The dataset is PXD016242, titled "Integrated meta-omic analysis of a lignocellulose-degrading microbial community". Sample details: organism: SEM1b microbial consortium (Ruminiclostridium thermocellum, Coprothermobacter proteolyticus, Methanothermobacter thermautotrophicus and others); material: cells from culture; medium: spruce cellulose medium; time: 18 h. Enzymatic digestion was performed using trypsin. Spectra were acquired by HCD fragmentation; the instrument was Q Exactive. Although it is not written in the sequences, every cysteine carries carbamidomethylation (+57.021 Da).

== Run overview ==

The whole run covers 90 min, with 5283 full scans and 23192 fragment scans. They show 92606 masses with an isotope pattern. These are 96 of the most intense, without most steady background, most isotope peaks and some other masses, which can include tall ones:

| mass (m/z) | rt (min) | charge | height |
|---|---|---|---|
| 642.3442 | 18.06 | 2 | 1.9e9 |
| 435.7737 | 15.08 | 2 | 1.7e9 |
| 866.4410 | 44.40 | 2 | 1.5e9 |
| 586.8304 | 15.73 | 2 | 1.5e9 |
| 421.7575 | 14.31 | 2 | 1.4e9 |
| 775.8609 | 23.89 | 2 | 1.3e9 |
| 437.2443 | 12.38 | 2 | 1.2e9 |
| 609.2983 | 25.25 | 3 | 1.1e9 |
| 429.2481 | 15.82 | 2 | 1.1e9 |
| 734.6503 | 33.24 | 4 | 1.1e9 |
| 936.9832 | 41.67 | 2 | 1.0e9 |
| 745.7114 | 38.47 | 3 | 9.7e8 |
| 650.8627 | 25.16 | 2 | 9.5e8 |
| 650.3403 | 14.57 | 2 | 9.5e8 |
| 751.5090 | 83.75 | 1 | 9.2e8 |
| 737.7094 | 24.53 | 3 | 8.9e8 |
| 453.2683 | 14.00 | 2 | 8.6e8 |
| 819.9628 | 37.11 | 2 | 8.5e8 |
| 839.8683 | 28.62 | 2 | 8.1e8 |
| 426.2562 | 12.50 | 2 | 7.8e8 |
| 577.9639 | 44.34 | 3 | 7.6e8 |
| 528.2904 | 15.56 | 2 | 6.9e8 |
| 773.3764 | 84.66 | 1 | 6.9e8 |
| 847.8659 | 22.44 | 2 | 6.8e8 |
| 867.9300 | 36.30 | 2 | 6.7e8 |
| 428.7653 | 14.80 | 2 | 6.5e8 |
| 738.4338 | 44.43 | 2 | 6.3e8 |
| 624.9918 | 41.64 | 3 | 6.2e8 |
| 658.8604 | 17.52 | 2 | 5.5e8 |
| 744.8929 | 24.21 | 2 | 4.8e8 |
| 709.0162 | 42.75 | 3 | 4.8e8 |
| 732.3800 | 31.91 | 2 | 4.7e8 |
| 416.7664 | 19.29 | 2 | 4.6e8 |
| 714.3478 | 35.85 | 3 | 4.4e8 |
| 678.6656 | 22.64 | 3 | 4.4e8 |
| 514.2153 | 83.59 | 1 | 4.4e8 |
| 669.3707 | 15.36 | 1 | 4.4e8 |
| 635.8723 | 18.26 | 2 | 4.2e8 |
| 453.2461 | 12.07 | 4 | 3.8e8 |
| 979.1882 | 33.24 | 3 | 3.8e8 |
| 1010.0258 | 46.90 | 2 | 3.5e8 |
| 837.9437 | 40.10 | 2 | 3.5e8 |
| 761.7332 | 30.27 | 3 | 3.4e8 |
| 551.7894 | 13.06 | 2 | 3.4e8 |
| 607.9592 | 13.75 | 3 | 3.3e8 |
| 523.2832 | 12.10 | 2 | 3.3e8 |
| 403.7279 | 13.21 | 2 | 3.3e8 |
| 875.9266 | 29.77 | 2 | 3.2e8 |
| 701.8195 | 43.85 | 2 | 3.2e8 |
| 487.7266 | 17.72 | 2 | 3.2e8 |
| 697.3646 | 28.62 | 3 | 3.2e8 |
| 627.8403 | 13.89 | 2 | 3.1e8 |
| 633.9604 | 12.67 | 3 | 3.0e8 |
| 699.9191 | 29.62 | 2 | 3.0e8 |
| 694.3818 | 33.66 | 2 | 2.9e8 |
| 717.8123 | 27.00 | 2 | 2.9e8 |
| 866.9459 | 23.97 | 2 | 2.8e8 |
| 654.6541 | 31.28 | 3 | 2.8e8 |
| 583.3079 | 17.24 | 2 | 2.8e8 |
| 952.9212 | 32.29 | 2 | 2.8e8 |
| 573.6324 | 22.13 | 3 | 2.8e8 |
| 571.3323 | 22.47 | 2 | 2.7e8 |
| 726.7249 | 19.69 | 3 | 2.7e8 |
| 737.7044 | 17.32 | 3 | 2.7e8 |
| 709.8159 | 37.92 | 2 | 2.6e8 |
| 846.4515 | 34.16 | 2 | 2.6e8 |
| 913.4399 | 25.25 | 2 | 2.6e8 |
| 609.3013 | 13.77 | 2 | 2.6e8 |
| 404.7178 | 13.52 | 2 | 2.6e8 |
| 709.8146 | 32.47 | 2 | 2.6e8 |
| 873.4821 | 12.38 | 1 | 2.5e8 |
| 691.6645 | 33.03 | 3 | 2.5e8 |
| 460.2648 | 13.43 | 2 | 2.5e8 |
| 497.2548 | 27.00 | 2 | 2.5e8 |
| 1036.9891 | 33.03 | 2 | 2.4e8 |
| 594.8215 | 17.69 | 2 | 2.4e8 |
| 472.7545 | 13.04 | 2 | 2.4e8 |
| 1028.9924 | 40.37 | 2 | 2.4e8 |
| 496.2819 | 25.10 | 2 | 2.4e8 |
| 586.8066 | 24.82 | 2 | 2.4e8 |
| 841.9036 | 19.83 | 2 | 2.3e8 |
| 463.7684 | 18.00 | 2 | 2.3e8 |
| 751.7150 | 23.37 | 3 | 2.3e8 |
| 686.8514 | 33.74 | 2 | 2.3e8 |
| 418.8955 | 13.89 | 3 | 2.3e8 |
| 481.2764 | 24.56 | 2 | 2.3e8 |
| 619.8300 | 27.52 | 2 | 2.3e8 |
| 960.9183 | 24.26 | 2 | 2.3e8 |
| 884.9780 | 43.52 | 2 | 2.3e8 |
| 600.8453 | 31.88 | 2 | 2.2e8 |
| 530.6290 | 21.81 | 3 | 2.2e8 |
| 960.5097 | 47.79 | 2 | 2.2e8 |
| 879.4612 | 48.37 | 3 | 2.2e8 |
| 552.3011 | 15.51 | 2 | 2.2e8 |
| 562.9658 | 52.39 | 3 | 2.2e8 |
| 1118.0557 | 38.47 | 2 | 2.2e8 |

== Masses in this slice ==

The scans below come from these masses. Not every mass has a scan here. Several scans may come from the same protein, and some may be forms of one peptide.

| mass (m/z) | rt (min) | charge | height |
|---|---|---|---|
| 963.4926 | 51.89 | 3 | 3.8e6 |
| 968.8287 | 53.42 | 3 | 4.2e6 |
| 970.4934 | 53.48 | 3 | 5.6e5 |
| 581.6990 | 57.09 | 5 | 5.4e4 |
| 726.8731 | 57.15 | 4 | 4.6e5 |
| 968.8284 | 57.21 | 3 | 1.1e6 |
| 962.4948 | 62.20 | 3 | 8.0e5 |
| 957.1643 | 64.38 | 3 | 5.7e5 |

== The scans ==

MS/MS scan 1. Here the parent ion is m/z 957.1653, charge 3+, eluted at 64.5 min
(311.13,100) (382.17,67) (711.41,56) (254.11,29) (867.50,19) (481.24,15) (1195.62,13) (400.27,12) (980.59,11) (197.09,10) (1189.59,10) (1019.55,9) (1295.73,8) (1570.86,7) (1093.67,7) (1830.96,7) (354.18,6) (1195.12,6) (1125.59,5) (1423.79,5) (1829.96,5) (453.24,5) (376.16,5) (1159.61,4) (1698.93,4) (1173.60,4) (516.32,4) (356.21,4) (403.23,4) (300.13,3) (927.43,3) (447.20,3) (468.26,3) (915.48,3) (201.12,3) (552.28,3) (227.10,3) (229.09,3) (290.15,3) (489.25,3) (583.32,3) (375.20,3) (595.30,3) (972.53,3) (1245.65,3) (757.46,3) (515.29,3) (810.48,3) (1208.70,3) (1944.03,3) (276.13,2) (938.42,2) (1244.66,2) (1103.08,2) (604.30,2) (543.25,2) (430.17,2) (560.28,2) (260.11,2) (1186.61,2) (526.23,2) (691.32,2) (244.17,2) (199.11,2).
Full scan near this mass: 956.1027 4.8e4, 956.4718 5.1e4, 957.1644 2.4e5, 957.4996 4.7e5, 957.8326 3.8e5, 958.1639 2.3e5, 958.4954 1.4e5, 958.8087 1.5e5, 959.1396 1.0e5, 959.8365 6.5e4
Assignment: VD[-18.0106]GGAVANNFLMQFQSDILGVPVDRPK
ID confidence: 90%
Protein: Glycerol kinase (glpK, F4LVR2, Tepidanaerobacter acetatoxydans)
Assigned peaks: 197.09 (b2) | 229.09 (int. NN) | 244.17 (y2) | 254.11 (b3) | 260.11 (int. MQ) | 276.13 (int. QF) | 300.13 (int. ANN) | 311.13 (b4) | 354.18 (a5) | 356.21 (y6^2) | 375.20 (int. NFL) | 376.16 (int. NNF) | 382.17 (b5) | 400.27 (y3) | 447.20 (int. ANNF) | 453.24 (a6) | 468.26 (int. PVDR) | 481.24 (b6) | 489.25 (int. NNFL) | 515.29 (y4) | 552.28 (b7) | 711.41 (y6) | 810.48 (y7) | 867.50 (y8) | 915.48 (y16^2) | 927.43 (b10) | 980.59 (y9) | 1093.67 (y10) | 1159.61 (y20^2) | 1186.61 (y21-NH3^2) | 1195.12 (y21^2) | 1195.62 (y21^2+i) | 1208.70 (y11) | 1244.66 (y22^2) | 1295.73 (y12) | 1423.79 (y13) | 1570.86 (y14) | 1698.93 (y15) | 1829.96 (y16) | 1830.96 (y16+i)

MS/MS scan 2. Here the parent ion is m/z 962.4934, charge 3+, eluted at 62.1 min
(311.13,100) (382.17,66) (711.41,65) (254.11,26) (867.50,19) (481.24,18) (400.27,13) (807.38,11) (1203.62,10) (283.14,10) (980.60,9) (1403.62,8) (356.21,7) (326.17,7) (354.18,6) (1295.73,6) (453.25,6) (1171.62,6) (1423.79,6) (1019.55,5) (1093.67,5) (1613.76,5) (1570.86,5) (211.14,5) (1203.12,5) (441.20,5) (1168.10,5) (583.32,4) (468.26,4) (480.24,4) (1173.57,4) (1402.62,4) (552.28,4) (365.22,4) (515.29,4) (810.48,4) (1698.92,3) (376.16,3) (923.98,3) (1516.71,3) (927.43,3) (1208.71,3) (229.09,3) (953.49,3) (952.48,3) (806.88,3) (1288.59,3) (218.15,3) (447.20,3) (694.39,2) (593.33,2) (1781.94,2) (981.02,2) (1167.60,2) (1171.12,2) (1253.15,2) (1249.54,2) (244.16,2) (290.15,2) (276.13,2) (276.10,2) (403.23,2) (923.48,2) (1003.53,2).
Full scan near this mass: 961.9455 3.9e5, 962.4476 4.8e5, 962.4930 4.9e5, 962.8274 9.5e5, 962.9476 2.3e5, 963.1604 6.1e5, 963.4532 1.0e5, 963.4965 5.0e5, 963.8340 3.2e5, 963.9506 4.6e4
Against scan 1, the neutral mass is about 15.98 Da heavier. Shared peaks include that scan's y7, y8, y10, y11, y12, y13, y14 and y15. Shifted by that mass, divided by the ion's charge: that scan's y16^2 to 923.48, y20^2 to 1167.60, y21^2 to 1203.12.
Assignment: VD[-18.0106]GGAVANNFLM[+15.9949]QFQSDILGVPVDRPK
ID confidence: 85%
Competing matches: something unlisted, 15%
Protein: Glycerol kinase (glpK, F4LVR2, Tepidanaerobacter acetatoxydans)
Assigned peaks: 229.09 (int. NN) | 244.16 (y2) | 254.11 (b3) | 276.10 (int. M[+15.9949]Q) | 276.13 (int. QF) | 311.13 (b4) | 354.18 (a5) | 356.21 (y6^2) | 376.16 (int. NNF) | 382.17 (b5) | 400.27 (y3) | 447.20 (int. ANNF) | 453.25 (a6) | 468.26 (int. PVDR) | 481.24 (b6) | 515.29 (y4) | 552.28 (b7) | 694.39 (y6-NH3) | 711.41 (y6) | 810.48 (y7) | 867.50 (y8) | 923.48 (y16^2) | 923.98 (y16^2+i) | 927.43 (b10) | 1093.67 (y10) | 1167.60 (y20^2) | 1168.10 (y20^2+i) | 1171.12 (y21-CH4SO^2) | 1171.62 (y21-CH4SO^2+i) | 1203.12 (y21^2) | 1203.62 (y21^2+i) | 1208.71 (y11) | 1295.73 (y12) | 1423.79 (y13) | 1570.86 (y14) | 1613.76 (b16-CH4SO) | 1698.92 (y15) | 1781.94 (y16-CH4SO)

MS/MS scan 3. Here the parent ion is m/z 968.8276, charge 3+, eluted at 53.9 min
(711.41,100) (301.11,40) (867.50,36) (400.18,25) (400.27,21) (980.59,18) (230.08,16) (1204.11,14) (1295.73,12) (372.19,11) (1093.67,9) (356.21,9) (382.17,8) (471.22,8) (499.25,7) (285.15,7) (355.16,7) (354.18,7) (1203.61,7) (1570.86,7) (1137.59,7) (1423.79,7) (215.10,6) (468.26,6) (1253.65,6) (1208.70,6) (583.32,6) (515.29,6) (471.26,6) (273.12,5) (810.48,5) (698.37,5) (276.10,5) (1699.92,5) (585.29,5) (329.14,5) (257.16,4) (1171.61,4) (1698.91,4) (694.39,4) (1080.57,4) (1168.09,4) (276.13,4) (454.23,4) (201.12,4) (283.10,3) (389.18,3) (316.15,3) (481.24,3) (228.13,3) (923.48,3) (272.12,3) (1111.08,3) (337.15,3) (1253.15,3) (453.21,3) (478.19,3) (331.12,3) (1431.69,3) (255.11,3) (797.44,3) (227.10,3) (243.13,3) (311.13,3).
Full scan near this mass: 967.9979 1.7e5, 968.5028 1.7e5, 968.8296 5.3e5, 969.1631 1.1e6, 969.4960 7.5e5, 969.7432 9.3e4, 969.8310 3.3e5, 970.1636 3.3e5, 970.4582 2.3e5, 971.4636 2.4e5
Against scan 2, this peptide measures about 19.00 Da heavier. Recurring here: scan 2's y8, y10, y11, y12, y13, y14, y15 and y16^2.
Assignment: VDGGAVANN[+0.9840]FLM[+15.9949]QFQSDILGVPVDRPK
ID confidence: 70%
Competing matches: VDGGAVAN[+0.9840]NFLM[+15.9949]QFQSDILGVPVDRPK, 20%
Positional isomers that this scan does not fully resolve.
Protein: Glycerol kinase (glpK, F4LVR2, Tepidanaerobacter acetatoxydans)
Assigned peaks (best match): 215.10 (b2) | 228.13 (int. GAV) | 230.08 (int. NN[+0.9840]) | 272.12 (b3) | 276.10 (int. M[+15.9949]Q) | 276.13 (int. QF) | 285.15 (int. VAN) | 301.11 (int. ANN[+0.9840]) | 311.13 (b4-H2O) | 316.15 (int. SDI) | 329.14 (b4) | 331.12 (int. QSD) | 356.21 (y6^2) | 372.19 (a5) | 382.17 (b5-H2O) | 389.18 (int. LM[+15.9949]Q) | 400.18 (b5) | 400.27 (y3) | 468.26 (int. PVDR) | 471.26 (a6) | 478.19 (int. FQSD) | 481.24 (b6-H2O) | 499.25 (b6) | 515.29 (y4) | 694.39 (y6-NH3) | 711.41 (y6) | 810.48 (y7) | 867.50 (y8) | 923.48 (y16^2) | 980.59 (y9) | 1093.67 (y10) | 1168.09 (y20^2) | 1171.61 (y21-CH4SO^2) | 1203.61 (y21^2) | 1204.11 (y21^2+i) | 1208.70 (y11) | 1253.15 (y22^2) | 1253.65 (y22^2+i) | 1295.73 (y12) | 1423.79 (y13) | 1570.86 (y14) | 1698.91 (y15) | 1699.92 (y15+i)

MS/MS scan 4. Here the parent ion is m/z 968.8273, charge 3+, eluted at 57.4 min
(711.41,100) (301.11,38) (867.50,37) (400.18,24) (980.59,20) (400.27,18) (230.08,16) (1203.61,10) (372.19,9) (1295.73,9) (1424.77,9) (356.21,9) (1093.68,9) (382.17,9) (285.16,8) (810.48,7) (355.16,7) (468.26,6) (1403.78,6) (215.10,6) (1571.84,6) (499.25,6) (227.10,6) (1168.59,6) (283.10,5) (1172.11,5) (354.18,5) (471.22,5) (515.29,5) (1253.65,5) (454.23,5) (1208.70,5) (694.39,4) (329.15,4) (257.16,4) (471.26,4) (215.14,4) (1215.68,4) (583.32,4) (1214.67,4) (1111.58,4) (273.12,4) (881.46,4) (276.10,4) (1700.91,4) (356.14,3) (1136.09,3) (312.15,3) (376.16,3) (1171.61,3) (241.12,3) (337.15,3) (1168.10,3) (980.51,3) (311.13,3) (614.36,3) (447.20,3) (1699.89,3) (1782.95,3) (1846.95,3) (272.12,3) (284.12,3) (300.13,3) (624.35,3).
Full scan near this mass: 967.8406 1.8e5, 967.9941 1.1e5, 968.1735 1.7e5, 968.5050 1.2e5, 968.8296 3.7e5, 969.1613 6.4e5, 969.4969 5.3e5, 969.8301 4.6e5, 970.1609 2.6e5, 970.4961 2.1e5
Against scan 2, this peptide measures about 19.00 Da heavier. Recurring here: that scan's y4, y6, y6^2, y7, y8, y10, y11 and y12.
Assignment: VDGGAVANNFLM[+15.9949]QFQ[+0.9840]SDILGVPVDRPK
ID confidence: 98%
Protein: Glycerol kinase (glpK, F4LVR2, Tepidanaerobacter acetatoxydans)
Assigned peaks: 215.10 (b2) | 230.08 (int. DGG) | 272.12 (b3) | 276.10 (int. M[+15.9949]Q) | 285.16 (int. VAN) | 300.13 (int. ANN) | 301.11 (int. DGGA) | 311.13 (b4-H2O) | 312.15 (int. PVD) | 329.15 (b4) | 356.21 (y6^2) | 372.19 (a5) | 376.16 (int. NNF) | 382.17 (b5-H2O) | 400.18 (b5) | 400.27 (y3) | 447.20 (int. ANNF) | 468.26 (int. PVDR) | 471.26 (a6) | 499.25 (b6) | 515.29 (y4) | 614.36 (y5) | 694.39 (y6-NH3) | 711.41 (y6) | 810.48 (y7) | 867.50 (y8) | 980.51 (y17^2) | 980.59 (y9) | 1093.68 (y10) | 1136.09 (y20-CH4SO^2) | 1168.10 (y20^2) | 1168.59 (y20^2+i) | 1171.61 (y21-CH4SO^2) | 1172.11 (y21-CH4SO^2+i) | 1203.61 (y21^2) | 1208.70 (y11) | 1295.73 (y12) | 1424.77 (y13) | 1571.84 (y14) | 1699.89 (y15) | 1700.91 (y15+i) | 1846.95 (y16)

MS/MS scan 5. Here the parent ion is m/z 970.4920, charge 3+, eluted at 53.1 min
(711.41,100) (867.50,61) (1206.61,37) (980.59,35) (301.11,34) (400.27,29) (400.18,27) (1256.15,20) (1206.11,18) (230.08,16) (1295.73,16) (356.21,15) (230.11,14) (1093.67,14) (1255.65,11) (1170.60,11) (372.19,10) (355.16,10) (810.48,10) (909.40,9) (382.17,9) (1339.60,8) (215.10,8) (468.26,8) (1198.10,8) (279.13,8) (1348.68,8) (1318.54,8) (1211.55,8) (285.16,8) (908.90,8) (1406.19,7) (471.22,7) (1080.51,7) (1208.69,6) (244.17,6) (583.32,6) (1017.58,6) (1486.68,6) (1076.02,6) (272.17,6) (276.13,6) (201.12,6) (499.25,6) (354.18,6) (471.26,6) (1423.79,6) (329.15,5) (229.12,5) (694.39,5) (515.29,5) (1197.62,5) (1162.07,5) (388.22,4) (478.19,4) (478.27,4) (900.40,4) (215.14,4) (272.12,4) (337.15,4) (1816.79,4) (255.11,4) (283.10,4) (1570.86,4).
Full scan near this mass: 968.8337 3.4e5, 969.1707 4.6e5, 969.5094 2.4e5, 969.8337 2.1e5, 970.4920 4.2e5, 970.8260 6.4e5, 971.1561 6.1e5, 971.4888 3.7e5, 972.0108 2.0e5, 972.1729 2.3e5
Assignment: unassigned

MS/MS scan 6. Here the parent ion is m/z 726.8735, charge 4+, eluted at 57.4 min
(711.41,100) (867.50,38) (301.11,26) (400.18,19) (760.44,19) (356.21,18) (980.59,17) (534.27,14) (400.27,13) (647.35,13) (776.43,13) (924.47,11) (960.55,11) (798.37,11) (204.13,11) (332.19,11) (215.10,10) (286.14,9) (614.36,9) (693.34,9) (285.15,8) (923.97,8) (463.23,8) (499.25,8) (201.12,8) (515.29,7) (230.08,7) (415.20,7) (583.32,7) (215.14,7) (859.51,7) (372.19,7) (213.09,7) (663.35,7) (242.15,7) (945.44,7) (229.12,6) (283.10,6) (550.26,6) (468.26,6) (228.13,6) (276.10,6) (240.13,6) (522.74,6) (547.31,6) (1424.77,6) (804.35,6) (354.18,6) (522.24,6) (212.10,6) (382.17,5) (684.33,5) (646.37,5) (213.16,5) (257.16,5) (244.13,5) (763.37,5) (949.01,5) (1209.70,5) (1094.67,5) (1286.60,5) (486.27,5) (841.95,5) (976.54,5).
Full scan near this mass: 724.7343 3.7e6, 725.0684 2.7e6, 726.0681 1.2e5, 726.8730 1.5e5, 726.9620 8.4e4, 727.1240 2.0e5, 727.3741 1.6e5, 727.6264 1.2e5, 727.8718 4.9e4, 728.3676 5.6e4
Assignment: VDGGAVANNFLM[+15.9949]QFQ[+0.9840]SDILGVPVDRPK
ID confidence: 45%
Competing matches: VDGGAVANNFLM[+15.9949]QFQSDILGVPVDRPK isolated at M+1, 35%; VDGGAVANNFLM[+15.9949]Q[+0.9840]FQSDILGVPVDRPK, 5%
Protein: Glycerol kinase (glpK, F4LVR2, Tepidanaerobacter acetatoxydans)
Assigned peaks (best match): 201.12 (int. DI-CO) | 215.10 (b2) | 228.13 (int. GAV) | 229.12 (int. DI) | 230.08 (int. DGG) | 242.15 (int. AVA) | 244.13 (a3) | 276.10 (int. M[+15.9949]Q) | 285.15 (int. VAN) | 301.11 (int. DGGA) | 356.21 (y6^2) | 372.19 (a5) | 382.17 (b5-H2O) | 400.18 (b5) | 400.27 (y3) | 468.26 (int. PVDR) | 499.25 (b6) | 515.29 (y4) | 522.24 (int. NFLM[+15.9949]) | 614.36 (y5) | 684.33 (b8) | 711.41 (y6) | 798.37 (b9) | 841.95 (y15-NH3^2) | 867.50 (y8) | 923.97 (y16^2) | 924.47 (y16^2+i) | 945.44 (b10) | 980.59 (y9) | 1424.77 (y13)

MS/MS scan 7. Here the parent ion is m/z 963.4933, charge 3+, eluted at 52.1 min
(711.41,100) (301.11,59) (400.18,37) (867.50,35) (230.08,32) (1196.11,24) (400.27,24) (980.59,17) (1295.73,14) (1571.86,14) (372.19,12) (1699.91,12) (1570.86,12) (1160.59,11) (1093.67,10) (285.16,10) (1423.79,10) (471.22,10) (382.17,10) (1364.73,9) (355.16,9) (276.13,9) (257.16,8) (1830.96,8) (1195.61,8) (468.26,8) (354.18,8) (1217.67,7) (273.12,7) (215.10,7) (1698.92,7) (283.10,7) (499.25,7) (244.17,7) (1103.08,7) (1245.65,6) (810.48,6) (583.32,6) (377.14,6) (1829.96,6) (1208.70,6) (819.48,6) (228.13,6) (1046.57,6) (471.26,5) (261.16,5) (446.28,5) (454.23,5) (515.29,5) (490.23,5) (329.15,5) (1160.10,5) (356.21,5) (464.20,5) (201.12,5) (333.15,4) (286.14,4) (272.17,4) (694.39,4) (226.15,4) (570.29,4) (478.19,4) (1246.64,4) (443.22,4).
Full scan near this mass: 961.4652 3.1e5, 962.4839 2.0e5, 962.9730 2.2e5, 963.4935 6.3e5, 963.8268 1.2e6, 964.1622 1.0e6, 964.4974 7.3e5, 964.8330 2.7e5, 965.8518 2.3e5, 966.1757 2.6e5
Relative to scan 4, the neutral mass is about 16.00 Da lighter. Recurring here: that scan's y6, y6^2, y7, y8, y9, y10, y11 and y12. Shifted by that mass, divided by the ion's charge: that scan's y20^2 to 1160.10, y21^2 to 1195.61.
Assignment: VDGGAVANN[+0.9840]FLMQFQSDILGVPVDRPK
ID confidence: 60%
Competing matches: VDGGAVANNFLMQ[+0.9840]FQSDILGVPVDRPK, 20%; VDGGAVAN[+0.9840]NFLMQFQSDILGVPVDRPK, 15%
Positional isomers that this scan does not fully resolve.
Protein: Glycerol kinase (glpK, F4LVR2, Tepidanaerobacter acetatoxydans)
Assigned peaks (best match): 215.10 (b2) | 226.15 (y2-H2O) | 228.13 (int. GAV) | 230.08 (int. NN[+0.9840]) | 244.17 (y2) | 261.16 (int. FL) | 276.13 (int. QF) | 285.16 (int. VAN) | 301.11 (int. ANN[+0.9840]) | 329.15 (b4) | 356.21 (y6^2) | 372.19 (a5) | 377.14 (int. NN[+0.9840]F) | 382.17 (b5-H2O) | 400.18 (b5) | 400.27 (y3) | 468.26 (int. PVDR) | 471.26 (a6) | 478.19 (int. FQSD) | 490.23 (int. NN[+0.9840]FL) | 499.25 (b6) | 515.29 (y4) | 570.29 (b7) | 694.39 (y6-NH3) | 711.41 (y6) | 810.48 (y7) | 867.50 (y8) | 980.59 (y9) | 1093.67 (y10) | 1160.10 (y20^2) | 1160.59 (y20^2+i) | 1195.61 (y21^2) | 1208.70 (y11) | 1295.73 (y12) | 1423.79 (y13) | 1570.86 (y14) | 1571.86 (y14+i) | 1698.92 (y15) | 1699.91 (y15+i) | 1829.96 (y16) | 1830.96 (y16+i)

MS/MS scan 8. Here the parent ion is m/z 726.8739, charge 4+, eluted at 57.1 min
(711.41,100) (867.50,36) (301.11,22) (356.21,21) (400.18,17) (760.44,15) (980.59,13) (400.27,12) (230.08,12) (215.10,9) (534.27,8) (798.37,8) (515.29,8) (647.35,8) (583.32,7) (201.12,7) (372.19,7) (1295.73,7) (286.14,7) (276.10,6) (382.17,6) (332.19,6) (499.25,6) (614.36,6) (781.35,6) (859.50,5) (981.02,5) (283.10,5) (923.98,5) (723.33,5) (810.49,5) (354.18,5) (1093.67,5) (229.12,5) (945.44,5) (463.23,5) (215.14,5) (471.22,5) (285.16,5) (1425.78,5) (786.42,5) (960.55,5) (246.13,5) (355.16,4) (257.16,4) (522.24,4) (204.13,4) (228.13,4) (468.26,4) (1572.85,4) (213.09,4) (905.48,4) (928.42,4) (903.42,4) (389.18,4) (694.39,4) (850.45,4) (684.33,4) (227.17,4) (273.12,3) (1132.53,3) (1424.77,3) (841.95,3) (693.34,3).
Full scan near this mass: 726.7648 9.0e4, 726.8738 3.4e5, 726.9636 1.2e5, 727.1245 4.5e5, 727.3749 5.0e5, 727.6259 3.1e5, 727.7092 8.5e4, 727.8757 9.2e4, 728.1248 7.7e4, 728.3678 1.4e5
Same neutral mass as scan 4, in a different charge state and at about the same time. Shared peaks include scan 4's y6, y6^2, y7, y8, y9, y10, y12 and y13.
Assignment: VDGGAVANNFLM[+15.9949]QFQ[+0.9840]SDILGVPVDRPK
ID confidence: 95%
Protein: Glycerol kinase (glpK, F4LVR2, Tepidanaerobacter acetatoxydans)
Assigned peaks: 201.12 (int. DI-CO) | 215.10 (b2) | 227.17 (int. IL) | 228.13 (int. GAV) | 229.12 (int. DI) | 230.08 (int. DGG) | 276.10 (int. M[+15.9949]Q) | 285.16 (int. VAN) | 301.11 (int. DGGA) | 356.21 (y6^2) | 372.19 (a5) | 382.17 (b5-H2O) | 389.18 (int. LM[+15.9949]Q) | 400.18 (b5) | 400.27 (y3) | 468.26 (int. PVDR) | 499.25 (b6) | 515.29 (y4) | 614.36 (y5) | 684.33 (b8) | 694.39 (y6-NH3) | 711.41 (y6) | 781.35 (b9-NH3) | 786.42 (y14^2) | 798.37 (b9) | 810.49 (y7) | 850.45 (y15^2) | 867.50 (y8) | 923.98 (y16^2) | 928.42 (b10-NH3) | 945.44 (b10) | 980.59 (y9) | 1093.67 (y10) | 1295.73 (y12) | 1424.77 (y13) | 1425.78 (y13+i)

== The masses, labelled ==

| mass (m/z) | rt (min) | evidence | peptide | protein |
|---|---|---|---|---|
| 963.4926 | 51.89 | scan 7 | VDGGAVANN[+0.9840]FLMQFQSDILGVPVDRPK (site uncertain) | glpK |
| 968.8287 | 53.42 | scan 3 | VDGGAVANN[+0.9840]FLM[+15.9949]QFQSDILGVPVDRPK (site uncertain) | glpK |
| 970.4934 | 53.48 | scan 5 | unknown | - |
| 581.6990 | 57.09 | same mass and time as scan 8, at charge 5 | VDGGAVANNFLM[+15.9949]QFQ[+0.9840]SDILGVPVDRPK | glpK |
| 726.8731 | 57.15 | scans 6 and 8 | VDGGAVANNFLM[+15.9949]QFQ[+0.9840]SDILGVPVDRPK | glpK |
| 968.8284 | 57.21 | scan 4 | VDGGAVANNFLM[+15.9949]QFQ[+0.9840]SDILGVPVDRPK | glpK |
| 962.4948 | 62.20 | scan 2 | VD[-18.0106]GGAVANNFLM[+15.9949]QFQSDILGVPVDRPK | glpK |
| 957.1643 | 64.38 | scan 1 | VD[-18.0106]GGAVANNFLMQFQSDILGVPVDRPK | glpK |